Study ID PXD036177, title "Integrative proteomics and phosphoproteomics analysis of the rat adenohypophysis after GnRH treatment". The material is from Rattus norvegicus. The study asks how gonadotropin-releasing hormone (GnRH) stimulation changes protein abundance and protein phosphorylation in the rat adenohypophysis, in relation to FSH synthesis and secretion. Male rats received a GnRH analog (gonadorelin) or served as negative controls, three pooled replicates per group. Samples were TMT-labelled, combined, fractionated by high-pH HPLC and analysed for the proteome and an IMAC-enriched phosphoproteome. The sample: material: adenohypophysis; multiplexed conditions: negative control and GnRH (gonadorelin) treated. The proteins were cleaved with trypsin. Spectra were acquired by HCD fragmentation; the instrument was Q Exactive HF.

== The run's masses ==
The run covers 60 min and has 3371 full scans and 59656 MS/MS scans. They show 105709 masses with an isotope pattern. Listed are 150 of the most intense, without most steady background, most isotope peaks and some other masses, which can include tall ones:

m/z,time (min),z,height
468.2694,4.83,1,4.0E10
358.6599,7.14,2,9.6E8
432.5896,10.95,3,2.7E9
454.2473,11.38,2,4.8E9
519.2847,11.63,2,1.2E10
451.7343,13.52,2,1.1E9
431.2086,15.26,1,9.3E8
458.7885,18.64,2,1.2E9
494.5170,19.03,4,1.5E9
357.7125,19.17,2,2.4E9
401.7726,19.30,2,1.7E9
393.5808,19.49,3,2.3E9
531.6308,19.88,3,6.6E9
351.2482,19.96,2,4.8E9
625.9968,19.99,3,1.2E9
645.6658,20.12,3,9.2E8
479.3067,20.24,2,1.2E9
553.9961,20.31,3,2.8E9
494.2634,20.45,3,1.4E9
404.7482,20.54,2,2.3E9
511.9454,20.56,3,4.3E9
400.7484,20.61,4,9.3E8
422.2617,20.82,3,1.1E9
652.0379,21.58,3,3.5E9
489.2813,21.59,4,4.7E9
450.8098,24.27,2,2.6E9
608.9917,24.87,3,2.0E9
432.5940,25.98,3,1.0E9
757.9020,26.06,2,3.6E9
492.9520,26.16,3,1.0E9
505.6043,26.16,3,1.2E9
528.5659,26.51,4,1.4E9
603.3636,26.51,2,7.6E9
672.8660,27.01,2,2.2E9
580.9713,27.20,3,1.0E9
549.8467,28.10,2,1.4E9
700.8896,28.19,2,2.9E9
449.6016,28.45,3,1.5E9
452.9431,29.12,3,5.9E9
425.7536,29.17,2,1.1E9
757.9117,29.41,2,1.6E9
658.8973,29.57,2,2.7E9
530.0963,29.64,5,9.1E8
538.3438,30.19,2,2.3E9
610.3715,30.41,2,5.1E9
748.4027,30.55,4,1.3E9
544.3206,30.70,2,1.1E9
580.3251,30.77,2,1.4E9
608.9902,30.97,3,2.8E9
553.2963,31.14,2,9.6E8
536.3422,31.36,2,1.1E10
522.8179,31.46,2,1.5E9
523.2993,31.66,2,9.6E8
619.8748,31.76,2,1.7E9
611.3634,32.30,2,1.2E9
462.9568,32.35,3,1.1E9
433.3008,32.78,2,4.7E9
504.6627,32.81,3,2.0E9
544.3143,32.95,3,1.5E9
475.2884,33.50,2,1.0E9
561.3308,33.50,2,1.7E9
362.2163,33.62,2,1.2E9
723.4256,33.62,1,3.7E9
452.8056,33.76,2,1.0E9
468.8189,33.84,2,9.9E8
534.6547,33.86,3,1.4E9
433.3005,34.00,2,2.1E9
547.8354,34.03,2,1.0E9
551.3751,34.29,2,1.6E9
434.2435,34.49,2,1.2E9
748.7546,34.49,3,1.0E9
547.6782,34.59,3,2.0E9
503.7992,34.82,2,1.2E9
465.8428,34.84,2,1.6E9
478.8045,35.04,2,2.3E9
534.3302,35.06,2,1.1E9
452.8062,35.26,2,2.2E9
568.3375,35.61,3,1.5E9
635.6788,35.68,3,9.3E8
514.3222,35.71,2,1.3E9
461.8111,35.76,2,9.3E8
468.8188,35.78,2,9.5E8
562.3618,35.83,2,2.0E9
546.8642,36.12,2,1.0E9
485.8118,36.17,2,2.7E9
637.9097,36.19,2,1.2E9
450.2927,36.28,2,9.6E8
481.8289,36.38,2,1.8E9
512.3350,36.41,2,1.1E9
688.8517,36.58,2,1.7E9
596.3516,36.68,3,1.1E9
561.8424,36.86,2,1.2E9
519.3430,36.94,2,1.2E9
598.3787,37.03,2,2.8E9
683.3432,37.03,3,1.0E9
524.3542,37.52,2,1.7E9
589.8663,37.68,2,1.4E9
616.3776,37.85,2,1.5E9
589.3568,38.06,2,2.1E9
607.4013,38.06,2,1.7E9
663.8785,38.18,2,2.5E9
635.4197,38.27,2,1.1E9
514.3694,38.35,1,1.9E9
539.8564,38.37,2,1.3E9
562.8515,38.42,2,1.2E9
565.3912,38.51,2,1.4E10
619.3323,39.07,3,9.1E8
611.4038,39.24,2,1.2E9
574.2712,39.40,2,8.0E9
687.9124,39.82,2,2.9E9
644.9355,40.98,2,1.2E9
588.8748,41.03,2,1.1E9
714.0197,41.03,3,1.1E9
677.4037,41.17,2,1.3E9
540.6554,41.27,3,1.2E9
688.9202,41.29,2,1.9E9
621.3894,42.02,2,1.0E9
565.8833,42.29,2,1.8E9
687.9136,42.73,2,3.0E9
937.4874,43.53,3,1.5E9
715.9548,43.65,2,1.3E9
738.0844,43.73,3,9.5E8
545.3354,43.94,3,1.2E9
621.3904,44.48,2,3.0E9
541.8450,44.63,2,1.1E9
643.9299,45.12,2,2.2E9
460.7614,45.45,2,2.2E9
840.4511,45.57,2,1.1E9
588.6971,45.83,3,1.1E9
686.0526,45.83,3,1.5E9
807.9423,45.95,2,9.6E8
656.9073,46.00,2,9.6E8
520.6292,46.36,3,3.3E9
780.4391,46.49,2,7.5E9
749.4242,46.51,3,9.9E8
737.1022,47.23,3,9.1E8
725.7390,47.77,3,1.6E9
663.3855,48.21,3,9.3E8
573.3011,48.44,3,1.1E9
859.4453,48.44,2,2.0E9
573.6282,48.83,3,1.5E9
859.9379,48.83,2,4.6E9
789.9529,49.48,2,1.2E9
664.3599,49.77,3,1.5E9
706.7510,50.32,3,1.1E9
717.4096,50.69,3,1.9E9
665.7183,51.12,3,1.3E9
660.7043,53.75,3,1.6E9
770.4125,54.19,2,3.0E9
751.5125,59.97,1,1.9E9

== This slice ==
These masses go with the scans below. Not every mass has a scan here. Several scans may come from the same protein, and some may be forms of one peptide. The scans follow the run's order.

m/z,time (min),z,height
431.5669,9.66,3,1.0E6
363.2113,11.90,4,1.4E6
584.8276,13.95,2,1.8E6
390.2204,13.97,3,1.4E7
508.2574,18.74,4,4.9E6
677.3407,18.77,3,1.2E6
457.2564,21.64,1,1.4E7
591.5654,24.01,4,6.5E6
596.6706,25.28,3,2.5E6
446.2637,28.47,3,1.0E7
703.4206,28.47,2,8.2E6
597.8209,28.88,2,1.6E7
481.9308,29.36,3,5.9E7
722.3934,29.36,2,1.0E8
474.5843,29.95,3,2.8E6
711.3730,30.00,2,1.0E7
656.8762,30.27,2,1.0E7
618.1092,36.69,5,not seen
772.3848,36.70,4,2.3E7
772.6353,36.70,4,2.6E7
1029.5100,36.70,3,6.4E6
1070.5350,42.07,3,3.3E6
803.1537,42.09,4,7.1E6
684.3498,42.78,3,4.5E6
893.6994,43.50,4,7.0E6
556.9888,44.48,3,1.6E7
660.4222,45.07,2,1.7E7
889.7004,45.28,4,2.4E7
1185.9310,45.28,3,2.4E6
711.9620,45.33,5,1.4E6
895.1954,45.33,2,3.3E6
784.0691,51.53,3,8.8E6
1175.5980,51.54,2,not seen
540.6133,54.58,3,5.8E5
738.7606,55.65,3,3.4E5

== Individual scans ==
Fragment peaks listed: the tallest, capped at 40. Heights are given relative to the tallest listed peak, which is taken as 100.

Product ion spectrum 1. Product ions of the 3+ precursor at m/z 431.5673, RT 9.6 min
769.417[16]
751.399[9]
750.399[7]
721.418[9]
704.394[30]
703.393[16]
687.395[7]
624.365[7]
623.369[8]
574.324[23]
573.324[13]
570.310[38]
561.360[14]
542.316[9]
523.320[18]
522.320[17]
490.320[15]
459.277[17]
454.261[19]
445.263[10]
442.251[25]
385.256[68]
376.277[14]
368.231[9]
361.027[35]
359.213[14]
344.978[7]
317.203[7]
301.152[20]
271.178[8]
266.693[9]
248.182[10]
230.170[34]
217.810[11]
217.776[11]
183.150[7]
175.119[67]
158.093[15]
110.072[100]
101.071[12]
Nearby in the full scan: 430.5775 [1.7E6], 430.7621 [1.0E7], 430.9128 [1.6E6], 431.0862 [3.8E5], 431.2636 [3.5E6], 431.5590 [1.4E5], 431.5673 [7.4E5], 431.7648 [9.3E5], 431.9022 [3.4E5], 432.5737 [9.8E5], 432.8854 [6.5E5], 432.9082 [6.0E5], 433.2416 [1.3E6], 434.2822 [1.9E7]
Best hit: [TMT6plex]-SHM[Oxidation]MANK[TMT6plex] (high, 85%) or [TMT6plex]-SHMM[Oxidation]ANK[TMT6plex] (very low, 10%)
The peaks do not settle the modification site.
Peak annotations for the leading candidate:
  110.072 imm. H
  230.170 tag ion
  301.152 b3++
  454.261 b2+
  490.320 y2+
  376.277 y1+
  561.360 y3+
  317.203 b1+

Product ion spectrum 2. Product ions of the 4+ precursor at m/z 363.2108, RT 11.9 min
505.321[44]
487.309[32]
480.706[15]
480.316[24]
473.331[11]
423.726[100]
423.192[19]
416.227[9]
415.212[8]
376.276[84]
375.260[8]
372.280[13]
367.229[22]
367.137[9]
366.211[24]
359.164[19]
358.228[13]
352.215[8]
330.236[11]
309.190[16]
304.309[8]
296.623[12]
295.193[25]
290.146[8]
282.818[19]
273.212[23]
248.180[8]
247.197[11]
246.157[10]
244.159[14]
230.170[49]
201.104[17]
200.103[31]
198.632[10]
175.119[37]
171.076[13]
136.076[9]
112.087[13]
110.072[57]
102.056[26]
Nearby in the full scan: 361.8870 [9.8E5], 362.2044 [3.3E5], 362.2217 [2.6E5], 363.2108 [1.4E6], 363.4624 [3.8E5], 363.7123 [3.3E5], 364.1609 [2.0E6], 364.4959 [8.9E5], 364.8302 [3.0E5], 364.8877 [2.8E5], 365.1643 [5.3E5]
Best hit: [TMT6plex]-HLHNDVEK[TMT6plex] (very high, 99%)
Peak annotations:
  423.726 b5++
  376.276 y1+
  110.072 imm. H
  230.170 tag ion
  505.321 y2+
  487.309 y2-H2O+
  102.056 imm. E
  366.211 b4++
  480.316 b2+
  367.229 b1+
  282.818 b5+++
  309.190 b3++
  244.159 y2-H2O++
  367.137 HND internal
  415.212 b5-NH3++

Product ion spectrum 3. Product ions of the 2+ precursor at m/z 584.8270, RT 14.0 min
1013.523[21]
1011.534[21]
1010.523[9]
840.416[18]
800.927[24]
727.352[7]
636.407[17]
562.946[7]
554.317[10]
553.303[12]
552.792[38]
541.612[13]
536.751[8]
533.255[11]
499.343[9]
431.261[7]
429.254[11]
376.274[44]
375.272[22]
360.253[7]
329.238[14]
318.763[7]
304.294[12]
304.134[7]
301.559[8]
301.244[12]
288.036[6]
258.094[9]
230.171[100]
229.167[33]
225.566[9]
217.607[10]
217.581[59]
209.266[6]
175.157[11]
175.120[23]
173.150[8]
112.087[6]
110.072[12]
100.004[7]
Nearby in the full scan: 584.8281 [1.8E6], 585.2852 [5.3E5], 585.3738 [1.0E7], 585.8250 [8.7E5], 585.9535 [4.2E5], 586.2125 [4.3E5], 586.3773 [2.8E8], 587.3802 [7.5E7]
Best hit: [TMT6plex]-VLGHPC[Carbamidomethyl]TR (high, 95%)
Peak annotations:
  230.171 tag ion
  175.120 y1+
  840.416 y7+
  636.407 b4+
  329.238 b1+
  301.244 a1+
  110.072 imm. H
  533.255 y4+
  499.343 b3+
  112.087 imm. R-NH3

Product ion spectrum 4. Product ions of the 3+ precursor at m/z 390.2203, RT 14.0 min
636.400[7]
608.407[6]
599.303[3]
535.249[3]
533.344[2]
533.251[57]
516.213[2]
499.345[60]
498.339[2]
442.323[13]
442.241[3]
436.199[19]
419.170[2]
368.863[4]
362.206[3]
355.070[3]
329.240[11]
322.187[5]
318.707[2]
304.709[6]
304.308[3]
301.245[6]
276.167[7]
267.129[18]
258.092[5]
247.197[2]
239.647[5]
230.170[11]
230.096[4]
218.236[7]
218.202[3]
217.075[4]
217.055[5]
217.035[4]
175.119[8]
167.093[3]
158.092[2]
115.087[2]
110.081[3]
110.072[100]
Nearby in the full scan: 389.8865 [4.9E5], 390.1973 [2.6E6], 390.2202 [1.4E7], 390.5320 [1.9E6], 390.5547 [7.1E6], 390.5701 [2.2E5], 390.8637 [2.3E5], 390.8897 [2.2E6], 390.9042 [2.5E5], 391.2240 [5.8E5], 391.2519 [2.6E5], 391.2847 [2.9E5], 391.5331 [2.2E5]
Same neutral mass as scan 3, at another charge and at about the same time. The peaks in common include scan 3's b1+, b3+, b4+, y1+ and y4+.
Best hit: [TMT6plex]-VLGHPC[Carbamidomethyl]TR (very high, 99%)
Peak annotations:
  110.072 imm. H
  499.345 b3+
  533.251 y4+
  436.199 y3+
  267.129 y4++
  442.323 b2+
  230.170 tag ion
  329.240 b1+
  175.119 y1+
  276.167 y2+
  636.400 b4+
  301.245 a1+
  608.407 a4+
  258.092 PC[Carbamidomethyl] internal
  230.096 PC[Carbamidomethyl]-CO internal
  419.170 y3-NH3+
  158.092 y1-NH3+
  318.707 b4++

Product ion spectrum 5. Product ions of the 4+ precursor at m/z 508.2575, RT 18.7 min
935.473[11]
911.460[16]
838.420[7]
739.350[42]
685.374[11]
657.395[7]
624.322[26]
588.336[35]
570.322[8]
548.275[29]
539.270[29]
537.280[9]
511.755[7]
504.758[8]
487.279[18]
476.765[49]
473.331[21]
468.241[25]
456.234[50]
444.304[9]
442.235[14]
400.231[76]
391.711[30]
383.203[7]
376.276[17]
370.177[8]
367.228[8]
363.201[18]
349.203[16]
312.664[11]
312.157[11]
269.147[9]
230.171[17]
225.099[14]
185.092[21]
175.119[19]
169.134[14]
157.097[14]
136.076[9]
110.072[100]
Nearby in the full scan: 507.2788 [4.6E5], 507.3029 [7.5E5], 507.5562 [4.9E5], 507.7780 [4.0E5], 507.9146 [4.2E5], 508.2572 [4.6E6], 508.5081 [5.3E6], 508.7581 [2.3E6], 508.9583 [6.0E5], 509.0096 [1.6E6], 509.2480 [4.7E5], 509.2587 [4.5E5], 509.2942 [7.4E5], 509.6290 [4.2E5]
Best hit: [TMT6plex]-WATHGEPSPVN[Deamidated]SHPQR (very high, 99%)
Peak annotations:
  110.072 imm. H
  400.231 y3+
  456.234 b6++
  739.350 y6+
  588.336 b3+
  391.711 b5++
  539.270 b8-H2O++
  548.275 b8++
  624.322 y5+
  468.241 y8++
  185.092 PS internal
  175.119 y1+
  363.201 b4++
  230.171 tag ion
  911.460 b6+
  225.099 SH internal
  157.097 PS-CO internal
  312.664 y5++
  312.157 PVN[Deamidated] internal
  935.473 y8+
  269.147 y4++
  570.322 b3-H2O+
  370.177 y6++
  504.758 b7++
  838.420 y7+
  511.755 y9++
  383.203 y3-NH3+

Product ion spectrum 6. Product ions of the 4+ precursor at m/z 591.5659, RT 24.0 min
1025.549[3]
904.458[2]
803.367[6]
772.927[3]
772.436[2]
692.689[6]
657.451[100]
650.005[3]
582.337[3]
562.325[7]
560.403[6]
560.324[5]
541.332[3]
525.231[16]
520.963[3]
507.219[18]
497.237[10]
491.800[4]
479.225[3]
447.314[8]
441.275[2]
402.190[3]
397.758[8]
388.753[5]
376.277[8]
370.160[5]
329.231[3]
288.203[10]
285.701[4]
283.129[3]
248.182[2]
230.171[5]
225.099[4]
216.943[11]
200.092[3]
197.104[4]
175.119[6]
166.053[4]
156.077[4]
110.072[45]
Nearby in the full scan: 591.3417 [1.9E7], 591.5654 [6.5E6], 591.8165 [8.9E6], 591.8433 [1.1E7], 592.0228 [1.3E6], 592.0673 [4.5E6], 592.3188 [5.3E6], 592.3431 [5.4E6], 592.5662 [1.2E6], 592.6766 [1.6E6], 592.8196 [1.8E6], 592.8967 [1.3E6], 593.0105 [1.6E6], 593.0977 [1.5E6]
Best hit: [TMT6plex]-LARPESTRPPPEPC[Carbamidomethyl]EELR (low, 55%)
Peak annotations:
  288.203 y2+
  562.325 b8-NH3++
  803.367 y6+
  175.119 y1+
  692.689 b16+++
  230.171 tag ion
  285.701 b3++
  402.190 y6++
  520.963 b12+++

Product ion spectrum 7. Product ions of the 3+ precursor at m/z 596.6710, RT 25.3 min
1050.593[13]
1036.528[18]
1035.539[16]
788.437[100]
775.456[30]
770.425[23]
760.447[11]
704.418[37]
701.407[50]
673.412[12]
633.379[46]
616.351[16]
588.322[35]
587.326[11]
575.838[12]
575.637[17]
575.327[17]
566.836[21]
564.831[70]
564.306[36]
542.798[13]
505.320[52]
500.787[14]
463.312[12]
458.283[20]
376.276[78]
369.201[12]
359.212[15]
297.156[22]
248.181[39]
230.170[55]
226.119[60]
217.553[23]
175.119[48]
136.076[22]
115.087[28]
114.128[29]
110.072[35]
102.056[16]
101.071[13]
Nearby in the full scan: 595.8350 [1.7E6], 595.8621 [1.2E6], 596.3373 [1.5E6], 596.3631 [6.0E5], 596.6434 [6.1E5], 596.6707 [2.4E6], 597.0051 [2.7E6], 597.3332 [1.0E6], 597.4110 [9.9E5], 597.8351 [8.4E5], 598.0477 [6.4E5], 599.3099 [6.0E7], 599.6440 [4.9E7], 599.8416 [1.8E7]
Best hit: [TMT6plex]-EATGLSPQAAQEK[TMT6plex] (very high, 99%)
Peak annotations:
  788.437 b6+
  376.276 y1+
  226.119 PQ internal
  230.170 tag ion
  505.320 y2+
  701.407 b5+
  633.379 y3+
  704.418 y4+
  588.322 b4+
  775.456 y5+
  770.425 b6-H2O+
  297.156 PQA internal
  616.351 y3-NH3+
  102.056 imm. E
  359.212 b1+
  500.787 y7++
  101.071 imm. Q
  673.412 a5+
  760.447 a6+

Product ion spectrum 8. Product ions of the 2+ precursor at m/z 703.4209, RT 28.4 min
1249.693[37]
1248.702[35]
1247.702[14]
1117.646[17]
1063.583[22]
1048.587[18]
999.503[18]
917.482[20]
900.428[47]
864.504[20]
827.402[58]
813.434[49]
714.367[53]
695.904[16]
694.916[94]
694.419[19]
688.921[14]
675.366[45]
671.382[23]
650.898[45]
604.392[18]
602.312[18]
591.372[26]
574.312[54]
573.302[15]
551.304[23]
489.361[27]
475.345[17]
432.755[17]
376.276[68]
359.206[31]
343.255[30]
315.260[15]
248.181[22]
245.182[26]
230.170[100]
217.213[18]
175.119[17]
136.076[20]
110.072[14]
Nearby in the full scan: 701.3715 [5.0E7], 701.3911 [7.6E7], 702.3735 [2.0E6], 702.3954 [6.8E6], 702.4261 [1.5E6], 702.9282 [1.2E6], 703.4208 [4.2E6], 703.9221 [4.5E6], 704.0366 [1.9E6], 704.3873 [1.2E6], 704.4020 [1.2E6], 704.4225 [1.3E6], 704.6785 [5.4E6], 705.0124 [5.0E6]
Best hit: [TMT6plex]-LTQSEEIK[TMT6plex] (high, 90%)
Peak annotations:
  230.170 tag ion
  376.276 y1+
  343.255 b1+
  489.361 y2+
  1063.583 y7+
  917.482 b6+
  694.419 parent-H2O++
  315.260 a1+

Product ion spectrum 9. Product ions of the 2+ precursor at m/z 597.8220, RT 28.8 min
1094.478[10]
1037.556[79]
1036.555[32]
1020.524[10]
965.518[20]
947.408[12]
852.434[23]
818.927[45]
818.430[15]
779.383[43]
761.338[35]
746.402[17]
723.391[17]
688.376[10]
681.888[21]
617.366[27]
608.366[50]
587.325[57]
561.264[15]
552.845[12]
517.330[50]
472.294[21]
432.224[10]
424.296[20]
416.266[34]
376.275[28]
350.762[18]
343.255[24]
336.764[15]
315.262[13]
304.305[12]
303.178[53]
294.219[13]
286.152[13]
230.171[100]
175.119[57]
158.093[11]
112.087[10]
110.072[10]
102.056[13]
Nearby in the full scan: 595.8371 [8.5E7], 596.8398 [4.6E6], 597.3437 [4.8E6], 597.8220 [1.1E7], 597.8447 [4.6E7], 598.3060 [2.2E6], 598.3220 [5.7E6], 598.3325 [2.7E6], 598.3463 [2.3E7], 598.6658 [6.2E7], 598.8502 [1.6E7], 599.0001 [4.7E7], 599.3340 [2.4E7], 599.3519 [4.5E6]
Best hit: [TMT6plex]-ADTFDLQR (high, 90%)
Peak annotations:
  230.171 tag ion
  175.119 y1+
  303.178 y2+
  779.383 b5+
  416.266 y3+
  286.152 y2-NH3+
  158.093 y1-NH3+
  112.087 imm. R-NH3
  1020.524 b7+
Likely interfering peptide: [TMT6plex]-K[TMT6plex]LFADAEEEQR (3+, m/z 598.67): y3+ 432.224, y4+ 561.264, y8+ 947.408, y9+ 1094.478

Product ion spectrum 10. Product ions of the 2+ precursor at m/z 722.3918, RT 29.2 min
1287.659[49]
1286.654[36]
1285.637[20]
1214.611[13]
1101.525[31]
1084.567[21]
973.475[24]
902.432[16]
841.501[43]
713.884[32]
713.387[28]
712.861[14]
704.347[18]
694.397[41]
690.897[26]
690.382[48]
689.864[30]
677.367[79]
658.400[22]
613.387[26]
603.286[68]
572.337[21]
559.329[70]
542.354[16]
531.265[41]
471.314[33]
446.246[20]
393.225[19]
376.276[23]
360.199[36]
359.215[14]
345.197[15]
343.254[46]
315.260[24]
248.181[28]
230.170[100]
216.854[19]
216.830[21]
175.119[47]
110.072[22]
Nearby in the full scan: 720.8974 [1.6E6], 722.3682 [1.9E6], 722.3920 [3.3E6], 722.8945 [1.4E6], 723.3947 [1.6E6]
Best hit: [TMT6plex]-LQAALDNEAGGR (very high, 99%)
Peak annotations:
  230.170 tag ion
  603.286 y6+
  175.119 y1+
  343.254 b1+
  841.501 b6+
  360.199 y4+
  471.314 b2+
  713.884 parent-NH3++
  1101.525 y11+
  713.387 parent-H2O++
  613.387 b4+
  315.260 a1+
  973.475 y10+
  902.432 y9+
  542.354 b3+

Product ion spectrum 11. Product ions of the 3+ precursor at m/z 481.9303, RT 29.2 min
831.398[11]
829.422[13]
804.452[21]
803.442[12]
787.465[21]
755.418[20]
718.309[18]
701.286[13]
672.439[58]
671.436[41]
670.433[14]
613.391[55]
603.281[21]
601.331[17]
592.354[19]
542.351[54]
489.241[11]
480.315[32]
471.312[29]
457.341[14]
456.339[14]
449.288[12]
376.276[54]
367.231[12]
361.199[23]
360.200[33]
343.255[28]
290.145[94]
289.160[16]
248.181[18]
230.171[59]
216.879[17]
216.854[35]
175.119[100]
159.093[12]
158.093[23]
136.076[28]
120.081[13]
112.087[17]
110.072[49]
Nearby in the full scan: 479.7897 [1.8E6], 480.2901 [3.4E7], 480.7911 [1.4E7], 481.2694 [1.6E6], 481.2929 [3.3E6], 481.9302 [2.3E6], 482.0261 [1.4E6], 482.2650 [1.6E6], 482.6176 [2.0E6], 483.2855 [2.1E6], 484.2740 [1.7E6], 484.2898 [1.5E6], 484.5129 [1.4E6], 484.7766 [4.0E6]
The same neutral mass as scan 10, at another charge and at about the same time. The peaks in common include that scan's b1+, b2+, b3+, b4+, y1+, y4+ and y6+.
Best hit: [TMT6plex]-LQAALDNEAGGR (very high, 99%)
Peak annotations:
  175.119 y1+
  230.171 tag ion
  613.391 b4+
  542.351 b3+
  360.200 y4+
  471.312 b2+
  343.255 b1+
  158.093 y1-NH3+
  603.281 y6+
  718.309 y7+
  112.087 imm. R-NH3
  289.160 y3+
  701.286 y7-NH3+
  831.398 y8+
  489.241 y5+

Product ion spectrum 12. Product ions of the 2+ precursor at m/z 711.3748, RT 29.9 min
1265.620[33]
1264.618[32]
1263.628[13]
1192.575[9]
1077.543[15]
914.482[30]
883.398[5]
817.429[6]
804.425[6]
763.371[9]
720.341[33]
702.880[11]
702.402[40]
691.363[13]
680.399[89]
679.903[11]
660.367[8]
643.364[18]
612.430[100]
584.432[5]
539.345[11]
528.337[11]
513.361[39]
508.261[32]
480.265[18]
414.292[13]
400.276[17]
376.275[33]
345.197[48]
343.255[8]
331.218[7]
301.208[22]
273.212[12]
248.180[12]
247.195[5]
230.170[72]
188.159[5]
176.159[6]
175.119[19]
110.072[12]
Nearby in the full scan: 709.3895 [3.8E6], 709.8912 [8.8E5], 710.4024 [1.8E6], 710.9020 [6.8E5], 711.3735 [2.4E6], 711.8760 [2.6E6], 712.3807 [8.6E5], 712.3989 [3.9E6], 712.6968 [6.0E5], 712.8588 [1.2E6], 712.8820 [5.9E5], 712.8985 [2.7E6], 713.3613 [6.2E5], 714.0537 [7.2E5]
Best hit: [TMT6plex]-DYPDYYK[TMT6plex] (very high, 99%)
Peak annotations:
  230.170 tag ion
  345.197 b1+
  702.402 y3+
  720.341 b4+
  376.275 y1+
  508.261 b2+
  914.482 y5+
  480.265 a2+
  1077.543 y6+
  817.429 y4+
  883.398 b5+

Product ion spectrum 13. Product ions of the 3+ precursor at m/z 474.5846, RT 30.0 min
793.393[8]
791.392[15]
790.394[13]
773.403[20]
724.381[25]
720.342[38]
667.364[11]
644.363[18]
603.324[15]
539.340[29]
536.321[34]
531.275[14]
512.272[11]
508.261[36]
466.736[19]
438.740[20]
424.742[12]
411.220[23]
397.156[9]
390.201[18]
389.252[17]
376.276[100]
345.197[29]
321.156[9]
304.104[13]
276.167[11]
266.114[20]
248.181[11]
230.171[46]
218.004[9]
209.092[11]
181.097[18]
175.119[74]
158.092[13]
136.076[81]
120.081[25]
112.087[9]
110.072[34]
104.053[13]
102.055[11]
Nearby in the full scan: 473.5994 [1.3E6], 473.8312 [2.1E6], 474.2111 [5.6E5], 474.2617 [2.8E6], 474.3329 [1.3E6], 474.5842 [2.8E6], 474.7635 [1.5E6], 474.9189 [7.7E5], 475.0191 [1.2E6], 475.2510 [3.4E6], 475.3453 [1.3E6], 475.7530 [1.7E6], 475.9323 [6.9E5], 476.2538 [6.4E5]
Same neutral mass as scan 12, in a different charge state and at about the same time. The peaks in common include that scan's b1+, b2+, b4+ and y1+.
Best hit: [TMT6plex]-DYPDYYK[TMT6plex] (very high, 98%)
Peak annotations:
  376.276 y1+
  136.076 imm. Y
  230.171 tag ion
  720.342 b4+
  508.261 b2+
  345.197 b1+
  539.340 y2+

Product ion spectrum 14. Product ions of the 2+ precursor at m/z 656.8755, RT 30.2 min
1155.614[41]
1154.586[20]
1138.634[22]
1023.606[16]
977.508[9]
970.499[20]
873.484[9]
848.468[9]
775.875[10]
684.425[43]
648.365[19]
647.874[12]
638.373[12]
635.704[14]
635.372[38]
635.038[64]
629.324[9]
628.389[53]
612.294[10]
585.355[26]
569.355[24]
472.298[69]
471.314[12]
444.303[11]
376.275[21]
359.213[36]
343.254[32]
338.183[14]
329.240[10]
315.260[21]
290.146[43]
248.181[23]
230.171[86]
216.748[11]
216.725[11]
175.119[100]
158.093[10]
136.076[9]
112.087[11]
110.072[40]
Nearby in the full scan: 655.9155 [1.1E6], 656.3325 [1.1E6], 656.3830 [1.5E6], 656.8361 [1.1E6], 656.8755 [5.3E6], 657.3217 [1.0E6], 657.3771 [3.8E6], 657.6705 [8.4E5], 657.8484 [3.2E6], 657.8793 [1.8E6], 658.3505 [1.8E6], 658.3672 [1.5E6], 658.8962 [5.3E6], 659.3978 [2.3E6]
Best hit: [TMT6plex]-IQNVPLEDR (very high, 99%)
Peak annotations:
  175.119 y1+
  230.171 tag ion
  684.425 b4+
  290.146 y2+
  343.254 b1+
  585.355 b3+
  1138.634 b8+
  315.260 a1+
  970.499 y8+
  648.365 parent-NH3++
  1023.606 b7+
  471.314 b2+
  647.874 parent-H2O++
  112.087 imm. R-NH3
  158.093 y1-NH3+
  612.294 y5-NH3+
  629.324 y5+

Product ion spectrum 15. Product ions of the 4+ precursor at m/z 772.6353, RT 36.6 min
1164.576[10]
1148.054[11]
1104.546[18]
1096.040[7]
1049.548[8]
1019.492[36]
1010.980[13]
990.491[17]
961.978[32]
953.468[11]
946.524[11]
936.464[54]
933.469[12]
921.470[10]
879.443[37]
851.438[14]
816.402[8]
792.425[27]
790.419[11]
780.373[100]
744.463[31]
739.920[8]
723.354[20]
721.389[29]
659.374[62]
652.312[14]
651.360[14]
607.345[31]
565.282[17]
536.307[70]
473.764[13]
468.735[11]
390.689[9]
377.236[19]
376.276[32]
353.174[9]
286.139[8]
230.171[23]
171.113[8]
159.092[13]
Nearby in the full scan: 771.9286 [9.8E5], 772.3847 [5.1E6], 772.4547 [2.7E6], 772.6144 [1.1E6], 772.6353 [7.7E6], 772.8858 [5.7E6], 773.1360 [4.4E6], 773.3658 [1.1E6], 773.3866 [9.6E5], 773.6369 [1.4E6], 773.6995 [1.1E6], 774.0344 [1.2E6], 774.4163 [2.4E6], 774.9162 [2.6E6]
Best hit: [TMT6plex]-GYDSAGVGLDGGNDK[TMT6plex]DWEANAC[Carbamidomethyl]K[TMT6plex] picked at isotope +1 (very high, 99%)
Peak annotations:
  780.373 b6+
  536.307 y2+
  659.374 K[TMT6plex]DW internal
  936.464 b8+
  879.443 b7+
  1019.492 y14++
  376.276 y1+
  961.978 y13++
  607.345 y3+
  721.389 y4+
  792.425 y5+
  230.171 tag ion
  723.354 b5+
  1104.546 y16++
  565.282 b3+
  990.491 b16++
  652.312 b4+
  1010.980 y14-NH3++
  159.092 imm. W
  933.469 y12++
  790.419 y9++
  1148.054 b18++
  953.468 y13-NH3++
  921.470 y6+
  1164.576 b10+
  286.139 GLD internal
  1049.548 b9+
  171.113 GL internal
  1096.040 y16-NH3++

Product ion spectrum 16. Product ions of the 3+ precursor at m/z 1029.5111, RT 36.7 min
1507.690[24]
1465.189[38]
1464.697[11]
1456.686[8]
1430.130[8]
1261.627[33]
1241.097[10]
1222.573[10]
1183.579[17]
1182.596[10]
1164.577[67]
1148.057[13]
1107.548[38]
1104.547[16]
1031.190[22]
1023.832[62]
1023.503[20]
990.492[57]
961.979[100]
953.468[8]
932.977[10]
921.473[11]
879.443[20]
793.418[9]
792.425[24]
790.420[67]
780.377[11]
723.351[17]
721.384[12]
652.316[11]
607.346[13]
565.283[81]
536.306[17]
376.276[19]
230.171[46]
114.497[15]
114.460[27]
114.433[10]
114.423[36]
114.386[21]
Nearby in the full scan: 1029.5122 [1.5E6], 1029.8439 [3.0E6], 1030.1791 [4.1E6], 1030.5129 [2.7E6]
Best hit: [TMT6plex]-GYDSAGVGLDGGNDK[TMT6plex]DWEANAC[Carbamidomethyl]K[TMT6plex] (very high, 99%)
Peak annotations:
  961.979 y13++
  565.283 b3+
  790.420 y9++
  1164.577 b10+
  1023.832 parent-NH3+++
  990.492 b16++
  230.171 tag ion
  1107.548 y7+
  1261.627 y20++
  1507.690 b14+
  792.425 y5+
  879.443 b7+
  1023.503 parent-H2O+++
  376.276 y1+
  723.351 b5+
  1183.579 b19++
  536.306 y2+
  1104.547 y16++
  1148.057 b18++
  607.346 y3+
  721.384 y4+
  780.377 b6+
  921.473 y6+
  652.316 b4+
  932.977 b15++
  1222.573 y8+
  1182.596 y18++
  953.468 y13-NH3++

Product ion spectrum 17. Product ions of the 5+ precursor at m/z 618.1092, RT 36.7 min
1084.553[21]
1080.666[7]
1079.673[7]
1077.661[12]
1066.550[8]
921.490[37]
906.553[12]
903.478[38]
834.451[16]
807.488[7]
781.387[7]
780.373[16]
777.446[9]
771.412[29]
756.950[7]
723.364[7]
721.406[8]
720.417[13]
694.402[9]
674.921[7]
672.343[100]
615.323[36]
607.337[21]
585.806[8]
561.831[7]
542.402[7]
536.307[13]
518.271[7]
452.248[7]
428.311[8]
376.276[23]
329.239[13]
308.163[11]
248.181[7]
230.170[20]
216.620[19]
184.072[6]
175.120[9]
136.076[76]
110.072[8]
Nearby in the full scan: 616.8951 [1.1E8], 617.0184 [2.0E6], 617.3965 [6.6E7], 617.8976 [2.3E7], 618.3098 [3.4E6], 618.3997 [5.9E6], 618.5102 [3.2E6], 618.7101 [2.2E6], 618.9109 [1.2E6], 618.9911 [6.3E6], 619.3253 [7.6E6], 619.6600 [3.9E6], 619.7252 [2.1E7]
Same neutral mass as scan 16, at another charge and at about the same time. Shared peaks include that scan's b6+, y1+ and y2+.
Best hit: [TMT6plex]-GYDSAGVGLDGGNDK[TMT6plex]DWEANAC[Carbamidomethyl]K[TMT6plex] (low, 60%)
Peak annotations:
  136.076 imm. Y
  376.276 y1+
  230.170 tag ion
  780.373 b6+
  536.307 y2+

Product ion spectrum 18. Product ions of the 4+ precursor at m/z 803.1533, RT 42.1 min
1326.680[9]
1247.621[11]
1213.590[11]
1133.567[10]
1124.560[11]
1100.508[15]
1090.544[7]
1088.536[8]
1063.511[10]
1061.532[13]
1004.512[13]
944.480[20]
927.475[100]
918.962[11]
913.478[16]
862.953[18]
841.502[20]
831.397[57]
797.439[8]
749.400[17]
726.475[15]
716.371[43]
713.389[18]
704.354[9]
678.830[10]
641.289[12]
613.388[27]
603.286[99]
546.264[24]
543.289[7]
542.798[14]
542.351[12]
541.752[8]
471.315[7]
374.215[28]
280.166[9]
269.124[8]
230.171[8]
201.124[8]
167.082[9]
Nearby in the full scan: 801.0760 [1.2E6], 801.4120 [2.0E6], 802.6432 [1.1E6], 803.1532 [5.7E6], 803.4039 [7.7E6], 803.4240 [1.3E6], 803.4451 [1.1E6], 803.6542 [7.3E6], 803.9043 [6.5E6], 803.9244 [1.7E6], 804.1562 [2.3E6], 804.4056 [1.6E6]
Against scan 11, the neutral mass is about 1765.82 Da heavier. Recurring here: scan 11's b2+, b3+ and b4+.
Best hit: [TMT6plex]-LQAALDNEAGGRPAMEPGNGSLDLGGDAAGR (very high, 99%)
Peak annotations:
  927.475 b16++
  603.286 y7+
  831.397 y9+
  716.371 y8+
  374.215 y4+
  613.388 b4+
  546.264 y6+
  944.480 y10+
  841.502 b6+
  713.389 b12++
  862.953 b15++
  726.475 b5+
  1004.512 b18++
  1061.532 b19++
  542.351 b3+
  1124.560 b21-H2O++
  918.962 b16-NH3++
  1247.621 b23++
  1063.511 y23++
  678.830 y15++
  1133.567 b21++
  797.439 b14++
  269.124 PGN internal
  230.171 tag ion
  1088.536 y12+
  201.124 SL internal
  471.315 b2+

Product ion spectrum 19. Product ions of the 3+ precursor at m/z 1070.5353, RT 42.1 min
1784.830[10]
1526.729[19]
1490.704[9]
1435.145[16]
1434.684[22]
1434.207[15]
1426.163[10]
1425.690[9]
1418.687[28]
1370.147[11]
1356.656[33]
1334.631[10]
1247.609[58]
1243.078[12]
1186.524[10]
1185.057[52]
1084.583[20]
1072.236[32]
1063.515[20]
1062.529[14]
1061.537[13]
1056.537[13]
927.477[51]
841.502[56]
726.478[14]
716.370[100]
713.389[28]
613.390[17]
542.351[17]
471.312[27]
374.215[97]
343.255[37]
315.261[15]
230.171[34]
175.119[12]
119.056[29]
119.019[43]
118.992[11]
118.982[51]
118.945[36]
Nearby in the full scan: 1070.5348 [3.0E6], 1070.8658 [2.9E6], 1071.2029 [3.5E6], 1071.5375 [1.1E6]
Same neutral mass as scan 18, at another charge and at about the same time. Recurring here: scan 18's b6+, b12++, b16++, b19++, b23++, y4+, y8+ and y23++.
Best hit: [TMT6plex]-LQAALDNEAGGRPAMEPGNGSLDLGGDAAGR (high, 90%)
Peak annotations:
  716.370 y8+
  374.215 y4+
  1247.609 b23++
  841.502 b6+
  1185.057 y25++
  927.477 b16++
  343.255 b1+
  230.171 tag ion
  1356.656 y15+
  713.389 b12++
  1418.687 b27++
  471.312 b2+
  1084.583 b8+
  1063.515 y23++
  542.351 b3+
  613.390 b4+
  315.261 a1+
  726.478 b5+
  1061.537 b19++
  175.119 y1+
  1370.147 y29++
  1334.631 y28++
  1784.830 y19+

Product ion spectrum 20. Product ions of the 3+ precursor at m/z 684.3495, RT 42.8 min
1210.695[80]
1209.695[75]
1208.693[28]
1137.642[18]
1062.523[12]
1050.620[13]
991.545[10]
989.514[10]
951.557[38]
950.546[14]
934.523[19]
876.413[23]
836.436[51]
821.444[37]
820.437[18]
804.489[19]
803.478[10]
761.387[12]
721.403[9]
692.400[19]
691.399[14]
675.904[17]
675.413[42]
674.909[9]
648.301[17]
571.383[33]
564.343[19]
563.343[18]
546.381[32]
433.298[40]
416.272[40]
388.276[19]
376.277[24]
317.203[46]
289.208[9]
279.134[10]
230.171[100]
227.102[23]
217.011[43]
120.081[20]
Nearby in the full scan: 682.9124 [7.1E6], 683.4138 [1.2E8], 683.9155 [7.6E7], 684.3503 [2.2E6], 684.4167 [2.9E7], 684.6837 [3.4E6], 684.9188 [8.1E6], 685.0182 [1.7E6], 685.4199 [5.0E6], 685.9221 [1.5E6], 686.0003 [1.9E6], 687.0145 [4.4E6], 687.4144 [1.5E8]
Best hit: [TMT6plex]-AVSSFDPEIDLSNQSGR (high, 90%)
Peak annotations:
  230.171 tag ion
  836.436 b6+
  876.413 y8+
  120.081 imm. F
  648.301 y6+
  1062.523 b8+
  761.387 y7+
  721.403 b5+

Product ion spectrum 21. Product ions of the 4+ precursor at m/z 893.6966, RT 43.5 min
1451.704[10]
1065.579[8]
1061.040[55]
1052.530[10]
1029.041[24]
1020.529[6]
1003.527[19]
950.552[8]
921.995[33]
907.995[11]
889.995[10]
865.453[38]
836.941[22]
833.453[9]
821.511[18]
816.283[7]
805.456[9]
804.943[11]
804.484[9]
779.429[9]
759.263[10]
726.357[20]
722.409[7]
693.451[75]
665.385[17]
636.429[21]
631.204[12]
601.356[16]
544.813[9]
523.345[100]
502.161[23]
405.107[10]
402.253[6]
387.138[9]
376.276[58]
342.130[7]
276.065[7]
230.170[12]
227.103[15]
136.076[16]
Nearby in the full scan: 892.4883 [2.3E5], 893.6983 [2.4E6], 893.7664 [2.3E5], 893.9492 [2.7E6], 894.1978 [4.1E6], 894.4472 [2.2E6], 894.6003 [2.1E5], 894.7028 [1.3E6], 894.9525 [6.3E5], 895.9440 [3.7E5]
Best hit: [TMT6plex]-M[Oxidation]K[TMT6plex]PEGAIQNNDGLYDPEC[Carbamidomethyl]DEQGLFK[TMT6plex] (very high, 99%)
Peak annotations:
  523.345 y2+
  693.451 y4+
  376.276 y1+
  1061.040 b15++
  865.453 b12++
  921.995 b13++
  502.161 DPEC[Carbamidomethyl] internal
  836.941 b11++
  636.429 y3+
  726.357 y10++
  1003.527 b14++
  821.511 y5+
  665.385 b8++
  136.076 imm. Y
  601.356 b7++
  227.103 PE internal
  631.204 PEC[Carbamidomethyl]DE internal
  230.170 tag ion
  759.263 PEC[Carbamidomethyl]DEQ internal
  1052.530 b15-NH3++
  1451.704 y10+
  405.107 EC[Carbamidomethyl]D internal
  544.813 b6++
  779.429 b10++
  804.484 y5-NH3+
  1065.579 y7+
  950.552 y6+
  722.409 b9++
  276.065 C[Carbamidomethyl]D internal
  342.130 DPE internal

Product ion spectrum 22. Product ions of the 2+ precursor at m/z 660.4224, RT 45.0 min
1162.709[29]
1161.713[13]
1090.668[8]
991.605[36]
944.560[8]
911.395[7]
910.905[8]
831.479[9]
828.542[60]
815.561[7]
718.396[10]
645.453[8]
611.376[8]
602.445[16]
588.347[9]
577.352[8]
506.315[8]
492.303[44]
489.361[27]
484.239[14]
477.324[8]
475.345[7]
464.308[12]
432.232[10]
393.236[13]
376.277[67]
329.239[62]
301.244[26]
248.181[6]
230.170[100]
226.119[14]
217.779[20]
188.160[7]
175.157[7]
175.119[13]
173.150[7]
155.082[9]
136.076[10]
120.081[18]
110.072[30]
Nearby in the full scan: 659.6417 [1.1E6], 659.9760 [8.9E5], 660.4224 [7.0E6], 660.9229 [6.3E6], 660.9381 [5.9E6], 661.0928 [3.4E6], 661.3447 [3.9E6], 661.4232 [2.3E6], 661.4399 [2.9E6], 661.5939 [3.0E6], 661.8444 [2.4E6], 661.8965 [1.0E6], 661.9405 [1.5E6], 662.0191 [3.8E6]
Best hit: [TMT6plex]-VYPELLK[TMT6plex] (very high, 99%)
Peak annotations:
  230.170 tag ion
  376.277 y1+
  329.239 b1+
  828.542 y5+
  492.303 b2+
  991.605 y6+
  489.361 y2+
  301.244 a1+
  602.445 y3+
  464.308 a2+
  136.076 imm. Y
  718.396 b4+
  831.479 b5+
  944.560 b6+

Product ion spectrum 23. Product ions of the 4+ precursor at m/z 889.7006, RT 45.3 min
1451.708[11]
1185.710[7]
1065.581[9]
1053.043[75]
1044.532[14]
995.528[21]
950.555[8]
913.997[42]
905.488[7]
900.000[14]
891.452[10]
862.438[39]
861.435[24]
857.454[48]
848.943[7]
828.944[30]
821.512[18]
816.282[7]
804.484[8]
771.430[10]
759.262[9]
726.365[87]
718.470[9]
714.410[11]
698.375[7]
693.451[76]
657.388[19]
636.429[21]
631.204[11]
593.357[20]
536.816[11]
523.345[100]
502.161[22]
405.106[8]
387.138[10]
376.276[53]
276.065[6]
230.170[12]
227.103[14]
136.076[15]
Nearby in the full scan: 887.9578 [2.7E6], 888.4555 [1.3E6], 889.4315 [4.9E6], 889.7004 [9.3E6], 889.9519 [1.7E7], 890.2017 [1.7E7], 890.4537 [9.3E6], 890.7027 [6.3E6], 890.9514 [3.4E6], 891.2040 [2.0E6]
Against scan 21, this peptide measures about 15.98 Da lighter. The peaks in common include scan 21's y1+, y2+, y3+, y4+, y5+, y6+, y7+ and y10+. Shifted by that mass, divided by the ion's charge: scan 21's b6++ to 536.816, b7++ to 593.357, b8++ to 657.388, b9++ to 714.410, b10++ to 771.430.
Best hit: [TMT6plex]-MK[TMT6plex]PEGAIQNNDGLYDPEC[Carbamidomethyl]DEQGLFK[TMT6plex] (very high, 99%)
Peak annotations:
  523.345 y2+
  693.451 y4+
  1053.043 b15++
  376.276 y1+
  857.454 b12++
  913.997 b13++
  828.944 b11++
  502.161 DPEC[Carbamidomethyl] internal
  995.528 b14++
  636.429 y3+
  593.357 b7++
  657.388 b8++
  821.512 y5+
  136.076 imm. Y
  227.103 PE internal
  1044.532 b15-NH3++
  230.170 tag ion
  631.204 PEC[Carbamidomethyl]DE internal
  536.816 b6++
  714.410 b9++
  1451.708 y10+
  771.430 b10++
  759.262 PEC[Carbamidomethyl]DEQ internal
  1065.581 y7+
  718.470 b2+
  804.484 y5-NH3+
  405.106 EC[Carbamidomethyl]D internal
  950.555 y6+
  848.943 b12-NH3++
  905.488 b13-NH3++
  1185.710 b7+
  276.065 C[Carbamidomethyl]D internal

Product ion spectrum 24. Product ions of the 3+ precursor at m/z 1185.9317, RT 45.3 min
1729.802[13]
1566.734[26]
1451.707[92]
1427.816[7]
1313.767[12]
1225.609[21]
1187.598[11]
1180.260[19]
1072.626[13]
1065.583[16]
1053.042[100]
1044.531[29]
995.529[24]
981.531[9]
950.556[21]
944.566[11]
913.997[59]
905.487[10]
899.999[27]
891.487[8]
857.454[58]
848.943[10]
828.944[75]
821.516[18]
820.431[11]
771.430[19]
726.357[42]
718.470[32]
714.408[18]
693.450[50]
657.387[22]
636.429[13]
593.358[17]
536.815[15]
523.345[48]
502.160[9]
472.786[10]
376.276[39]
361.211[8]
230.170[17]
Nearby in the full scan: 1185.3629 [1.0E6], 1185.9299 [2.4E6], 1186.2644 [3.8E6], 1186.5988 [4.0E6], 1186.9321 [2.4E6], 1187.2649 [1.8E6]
Same neutral mass as scan 23, in a different charge state and at about the same time. Recurring here: scan 23's y1+, y2+, y3+, y4+, y5+, y6+, y7+ and y10+.
Best hit: [TMT6plex]-MK[TMT6plex]PEGAIQNNDGLYDPEC[Carbamidomethyl]DEQGLFK[TMT6plex] (very high, 99%)
Peak annotations:
  1053.042 b15++
  1451.707 y10+
  828.944 b11++
  913.997 b13++
  857.454 b12++
  693.450 y4+
  523.345 y2+
  726.357 y10++
  376.276 y1+
  718.470 b2+
  1044.531 b15-NH3++
  1566.734 y11+
  995.529 b14++
  657.387 b8++
  950.556 y6+
  1225.609 y8+
  1180.260 parent-NH3+++
  771.430 b10++
  821.516 y5+
  714.408 b9++
  593.358 b7++
  230.170 tag ion
  1065.583 y7+
  536.815 b6++
  1729.802 y12+
  636.429 y3+
  1072.626 b6+
  1313.767 b8+
  820.431 b11-NH3++
  944.566 b4+
  848.943 b12-NH3++
  472.786 b4++
  905.487 b13-NH3++
  502.160 DPEC[Carbamidomethyl] internal
  361.211 b1+
  1427.816 b9+

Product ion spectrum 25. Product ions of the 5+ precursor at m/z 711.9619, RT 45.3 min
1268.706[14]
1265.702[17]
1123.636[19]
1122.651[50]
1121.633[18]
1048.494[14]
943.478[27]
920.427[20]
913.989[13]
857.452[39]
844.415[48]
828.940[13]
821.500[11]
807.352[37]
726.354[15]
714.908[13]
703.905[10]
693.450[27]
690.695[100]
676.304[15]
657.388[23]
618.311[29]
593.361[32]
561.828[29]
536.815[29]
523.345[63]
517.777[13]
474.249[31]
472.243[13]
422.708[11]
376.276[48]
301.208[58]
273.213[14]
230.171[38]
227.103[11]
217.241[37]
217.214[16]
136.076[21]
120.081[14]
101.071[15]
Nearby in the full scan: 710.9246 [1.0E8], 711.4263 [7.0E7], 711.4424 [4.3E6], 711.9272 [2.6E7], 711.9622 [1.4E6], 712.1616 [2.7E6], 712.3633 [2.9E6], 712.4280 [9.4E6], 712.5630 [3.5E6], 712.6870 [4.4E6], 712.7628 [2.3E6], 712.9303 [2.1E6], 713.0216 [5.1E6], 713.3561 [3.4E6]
The same neutral mass as scan 24, at another charge and at about the same time. The peaks in common include scan 24's b11++, b12++, b13++, y1+, y2+, y4+, y5+ and y10++.
Best hit: [TMT6plex]-MK[TMT6plex]PEGAIQNNDGLYDPEC[Carbamidomethyl]DEQGLFK[TMT6plex] (high, 90%)
Peak annotations:
  523.345 y2+
  376.276 y1+
  857.452 b12++
  230.171 tag ion
  593.361 b7++
  536.815 b6++
  693.450 y4+
  657.388 b8++
  136.076 imm. Y
  726.354 y10++
  101.071 imm. Q
  120.081 imm. F
  828.940 b11++
  913.989 b13++
  821.500 y5+

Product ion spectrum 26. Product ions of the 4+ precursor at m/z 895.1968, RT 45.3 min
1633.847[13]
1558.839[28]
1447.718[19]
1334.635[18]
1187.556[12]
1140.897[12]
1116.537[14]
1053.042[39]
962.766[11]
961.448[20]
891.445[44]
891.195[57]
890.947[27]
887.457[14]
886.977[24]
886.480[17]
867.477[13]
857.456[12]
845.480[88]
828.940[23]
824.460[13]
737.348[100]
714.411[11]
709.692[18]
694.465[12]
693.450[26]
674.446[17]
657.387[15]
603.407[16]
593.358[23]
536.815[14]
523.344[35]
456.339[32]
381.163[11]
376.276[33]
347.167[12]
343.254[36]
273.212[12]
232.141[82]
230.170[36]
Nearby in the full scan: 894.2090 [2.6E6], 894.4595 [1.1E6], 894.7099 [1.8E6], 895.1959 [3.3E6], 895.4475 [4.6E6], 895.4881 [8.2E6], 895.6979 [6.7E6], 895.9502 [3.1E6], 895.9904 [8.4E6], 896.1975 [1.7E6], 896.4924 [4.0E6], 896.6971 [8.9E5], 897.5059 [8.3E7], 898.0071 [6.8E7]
Best hit: unassigned

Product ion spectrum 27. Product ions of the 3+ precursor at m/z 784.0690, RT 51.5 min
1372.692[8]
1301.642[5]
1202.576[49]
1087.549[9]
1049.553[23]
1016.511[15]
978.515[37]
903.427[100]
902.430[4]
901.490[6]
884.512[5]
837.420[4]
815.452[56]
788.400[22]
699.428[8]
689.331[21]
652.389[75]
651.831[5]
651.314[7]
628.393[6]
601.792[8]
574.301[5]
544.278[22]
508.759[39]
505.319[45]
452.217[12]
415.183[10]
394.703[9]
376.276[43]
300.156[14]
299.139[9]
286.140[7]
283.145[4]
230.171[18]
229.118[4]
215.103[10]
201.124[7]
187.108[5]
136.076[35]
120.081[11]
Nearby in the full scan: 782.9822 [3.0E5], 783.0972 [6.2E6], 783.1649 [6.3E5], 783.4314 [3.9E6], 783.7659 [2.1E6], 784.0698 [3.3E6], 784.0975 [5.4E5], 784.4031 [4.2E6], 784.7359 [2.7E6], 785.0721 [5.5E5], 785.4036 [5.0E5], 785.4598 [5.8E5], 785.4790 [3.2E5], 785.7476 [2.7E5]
Best hit: [TMT6plex]-TQDDVDIADVAYYFEK[TMT6plex] (very high, 99%)
Peak annotations:
  903.427 b6+
  652.389 y3+
  815.452 y4+
  1202.576 b9+
  505.319 y2+
  376.276 y1+
  978.515 y5+
  136.076 imm. Y
  1049.553 y6+
  788.400 b5+
  689.331 b4+
  230.171 tag ion
  1016.511 b7+
  300.156 DIA internal
  120.081 imm. F
  415.183 DIAD internal
  215.103 DV internal
  1087.549 b8+
  1372.692 b11+
  201.124 DI-CO internal
  286.140 ADV internal
  187.108 DV-CO internal
  1301.642 b10+
  574.301 b3+
  229.118 DI internal

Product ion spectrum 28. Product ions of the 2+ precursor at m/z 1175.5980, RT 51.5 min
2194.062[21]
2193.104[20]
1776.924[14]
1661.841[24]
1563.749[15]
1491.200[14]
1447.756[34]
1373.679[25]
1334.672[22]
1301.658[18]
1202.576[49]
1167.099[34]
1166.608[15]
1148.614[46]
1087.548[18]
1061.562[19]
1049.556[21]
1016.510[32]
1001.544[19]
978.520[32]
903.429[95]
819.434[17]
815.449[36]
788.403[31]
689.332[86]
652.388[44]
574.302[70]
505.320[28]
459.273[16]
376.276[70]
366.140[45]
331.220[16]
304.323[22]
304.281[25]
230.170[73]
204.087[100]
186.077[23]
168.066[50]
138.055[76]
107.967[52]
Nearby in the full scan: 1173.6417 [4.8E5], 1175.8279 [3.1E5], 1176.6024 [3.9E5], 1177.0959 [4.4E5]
The same neutral mass as scan 27, at another charge and at about the same time. Shared peaks include scan 27's b9+, b10+, y1+, y2+, y3+, y4+, y5+ and y6+.
Best hit: [TMT6plex]-TQDDVDIADVAYYFEK[TMT6plex] (very high, 99%)
Peak annotations:
  903.429 b6+
  689.332 b4+
  230.170 tag ion
  376.276 y1+
  574.302 b3+
  1202.576 b9+
  1148.614 y7+
  652.388 y3+
  815.449 y4+
  1447.756 y10+
  1167.099 parent-NH3++
  1016.510 b7+
  978.520 y5+
  788.403 b5+
  505.320 y2+
  1661.841 y12+
  1334.672 y9+
  1049.556 y6+
  1087.548 b8+
  1301.658 b10+
  459.273 b2+
  331.220 b1+
  1166.608 parent-H2O++
  1776.924 y13+

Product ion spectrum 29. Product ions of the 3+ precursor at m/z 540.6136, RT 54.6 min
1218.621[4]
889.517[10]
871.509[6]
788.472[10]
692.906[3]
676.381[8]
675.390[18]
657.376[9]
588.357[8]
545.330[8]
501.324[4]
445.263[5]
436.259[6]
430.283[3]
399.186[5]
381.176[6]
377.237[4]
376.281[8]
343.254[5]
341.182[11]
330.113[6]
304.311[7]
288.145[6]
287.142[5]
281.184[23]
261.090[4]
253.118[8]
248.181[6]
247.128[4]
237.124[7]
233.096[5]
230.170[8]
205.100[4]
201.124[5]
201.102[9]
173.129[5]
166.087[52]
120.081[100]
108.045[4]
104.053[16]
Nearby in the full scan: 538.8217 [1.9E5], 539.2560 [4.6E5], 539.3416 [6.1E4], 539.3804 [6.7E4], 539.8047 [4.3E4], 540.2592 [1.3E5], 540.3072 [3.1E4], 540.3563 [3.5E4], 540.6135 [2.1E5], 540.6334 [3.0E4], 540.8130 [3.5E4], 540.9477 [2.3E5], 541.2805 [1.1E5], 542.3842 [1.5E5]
Best hit: [TMT6plex]-LSASSLTMESFAF (very high, 99%)
Peak annotations:
  120.081 imm. F
  166.087 y1+
  675.390 b5+
  104.053 imm. M
  889.517 b7+
  788.472 b6+
  657.376 b5-H2O+
  230.170 tag ion
  588.357 b4+
  237.124 y2+
  871.509 b7-H2O+
  201.124 SL internal
  173.129 SL-CO internal
  343.254 b1+
  233.096 TM internal
  1218.621 b10-H2O+
  205.100 TM-CO internal
  501.324 b3+
  261.090 ME internal
  430.283 b2+

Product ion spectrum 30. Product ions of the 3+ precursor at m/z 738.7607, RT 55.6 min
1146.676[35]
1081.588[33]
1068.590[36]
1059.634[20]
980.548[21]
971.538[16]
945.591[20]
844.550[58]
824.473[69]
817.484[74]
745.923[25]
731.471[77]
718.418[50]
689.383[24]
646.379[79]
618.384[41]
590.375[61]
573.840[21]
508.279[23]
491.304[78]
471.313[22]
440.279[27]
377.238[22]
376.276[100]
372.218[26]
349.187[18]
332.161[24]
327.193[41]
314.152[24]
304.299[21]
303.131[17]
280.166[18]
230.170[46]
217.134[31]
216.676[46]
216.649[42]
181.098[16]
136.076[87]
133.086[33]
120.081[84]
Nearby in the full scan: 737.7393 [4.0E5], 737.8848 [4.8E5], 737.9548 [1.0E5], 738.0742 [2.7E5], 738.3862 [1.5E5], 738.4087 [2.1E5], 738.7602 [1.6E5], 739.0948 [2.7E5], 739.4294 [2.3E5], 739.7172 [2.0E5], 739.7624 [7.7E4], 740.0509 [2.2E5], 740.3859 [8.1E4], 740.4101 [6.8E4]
Best hit: [TMT6plex]-QLFLITNSPFSFVDK[TMT6plex] (very high, 99%)
Peak annotations:
  376.276 y1+
  120.081 imm. F
  491.304 y2+
  731.471 b4+
  824.473 y5+
  590.375 y3+
  844.550 b5+
  230.170 tag ion
  618.384 b3+
  1068.590 y7+
  1146.676 b8+
  332.161 SPF internal
  314.152 SPF-H2O internal
  471.313 b2+
  1059.634 b7+
  945.591 b6+
  303.131 TNS internal
  971.538 y6+

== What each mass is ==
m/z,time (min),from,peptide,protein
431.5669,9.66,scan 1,[TMT6plex]-SHM[Oxidation]MANK[TMT6plex] (site uncertain),Protein polybromo-1 (A6KG07)
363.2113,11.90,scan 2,[TMT6plex]-HLHNDVEK[TMT6plex],Protein polybromo-1 (A6KG07)
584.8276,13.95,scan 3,[TMT6plex]-VLGHPC[Carbamidomethyl]TR,Ptprm
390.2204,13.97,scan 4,[TMT6plex]-VLGHPC[Carbamidomethyl]TR,Ptprm
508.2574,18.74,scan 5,[TMT6plex]-WATHGEPSPVN[Deamidated]SHPQR,Gfpt1
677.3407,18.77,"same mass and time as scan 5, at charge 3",[TMT6plex]-WATHGEPSPVN[Deamidated]SHPQR,Gfpt1
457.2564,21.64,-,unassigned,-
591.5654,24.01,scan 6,[TMT6plex]-LARPESTRPPPEPC[Carbamidomethyl]EELR (uncertain),"Dnaaf5, if the peptide is right"
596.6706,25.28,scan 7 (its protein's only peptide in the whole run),[TMT6plex]-EATGLSPQAAQEK[TMT6plex],Zkscan1 (rests on one peptide)
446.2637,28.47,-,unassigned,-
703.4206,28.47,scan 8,[TMT6plex]-LTQSEEIK[TMT6plex],Slk
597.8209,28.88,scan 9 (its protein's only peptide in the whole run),[TMT6plex]-ADTFDLQR,Tusc3 (rests on one peptide)
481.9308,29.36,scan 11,[TMT6plex]-LQAALDNEAGGR,Hnrnpu
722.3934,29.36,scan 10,[TMT6plex]-LQAALDNEAGGR,Hnrnpu
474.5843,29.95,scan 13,[TMT6plex]-DYPDYYK[TMT6plex],Protein polybromo-1 (A6KG07)
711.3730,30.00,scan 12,[TMT6plex]-DYPDYYK[TMT6plex],Protein polybromo-1 (A6KG07)
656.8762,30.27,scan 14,[TMT6plex]-IQNVPLEDR,Hnrnpu
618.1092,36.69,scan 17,[TMT6plex]-GYDSAGVGLDGGNDK[TMT6plex]DWEANAC[Carbamidomethyl]K[TMT6plex] (uncertain),"Gfpt1, if the peptide is right"
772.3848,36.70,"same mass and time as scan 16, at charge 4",[TMT6plex]-GYDSAGVGLDGGNDK[TMT6plex]DWEANAC[Carbamidomethyl]K[TMT6plex],Gfpt1
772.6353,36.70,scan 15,[TMT6plex]-GYDSAGVGLDGGNDK[TMT6plex]DWEANAC[Carbamidomethyl]K[TMT6plex] picked at isotope +1,Gfpt1
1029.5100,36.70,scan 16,[TMT6plex]-GYDSAGVGLDGGNDK[TMT6plex]DWEANAC[Carbamidomethyl]K[TMT6plex],Gfpt1
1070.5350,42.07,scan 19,[TMT6plex]-LQAALDNEAGGRPAMEPGNGSLDLGGDAAGR,Hnrnpu
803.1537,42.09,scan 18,[TMT6plex]-LQAALDNEAGGRPAMEPGNGSLDLGGDAAGR,Hnrnpu
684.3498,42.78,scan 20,[TMT6plex]-AVSSFDPEIDLSNQSGR,Ptprm
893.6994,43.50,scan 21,[TMT6plex]-M[Oxidation]K[TMT6plex]PEGAIQNNDGLYDPEC[Carbamidomethyl]DEQGLFK[TMT6plex],Epcam
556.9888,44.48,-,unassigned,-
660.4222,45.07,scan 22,[TMT6plex]-VYPELLK[TMT6plex],Dnaaf5
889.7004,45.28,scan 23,[TMT6plex]-MK[TMT6plex]PEGAIQNNDGLYDPEC[Carbamidomethyl]DEQGLFK[TMT6plex],Epcam
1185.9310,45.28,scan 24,[TMT6plex]-MK[TMT6plex]PEGAIQNNDGLYDPEC[Carbamidomethyl]DEQGLFK[TMT6plex],Epcam
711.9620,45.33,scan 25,[TMT6plex]-MK[TMT6plex]PEGAIQNNDGLYDPEC[Carbamidomethyl]DEQGLFK[TMT6plex],Epcam
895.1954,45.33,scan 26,unassigned,-
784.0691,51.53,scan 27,[TMT6plex]-TQDDVDIADVAYYFEK[TMT6plex],Epcam
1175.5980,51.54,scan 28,[TMT6plex]-TQDDVDIADVAYYFEK[TMT6plex],Epcam
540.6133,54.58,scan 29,[TMT6plex]-LSASSLTMESFAF,Hnrnpu
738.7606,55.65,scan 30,[TMT6plex]-QLFLITNSPFSFVDK[TMT6plex],Protein polybromo-1 (A6KG07)

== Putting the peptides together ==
- Scans 1, 2, 12, 13 and 30: 4 peptides of Protein polybromo-1 (rCG_42310, A6KG07). These scans cover residues 489-495, 646-652, 832-839 and 1637-1651 of its 1894 residues.
- Scans 3, 4 and 20: 2 peptides of protein-tyrosine-phosphatase (Ptprm, A0A0G2K8V0). These scans cover residues 177-184 and 522-538 of its 1490 residues.
- Scans 5, 15 and 16: 2 peptides of Glutamine--fructose-6-phosphate aminotransferase [isomerizing] 1 (Gfpt1, P82808). These scans cover residues 34-56 and 96-111 of its 681 residues. Scan 17 may belong here too.
- Scans 10, 11, 14, 18, 19 and 29: 4 peptides of Heterogeneous nuclear ribonucleoprotein U (Hnrnpu, Q6IMY8). These scans cover residues 38-68, 280-292 and 450-458 of its 798 residues.
- Scans 21, 23, 24, 25, 27 and 28: 2 peptides of Epithelial cell adhesion molecule (Epcam, O55159). These scans cover residues 82-106 and 203-218 of its 315 residues.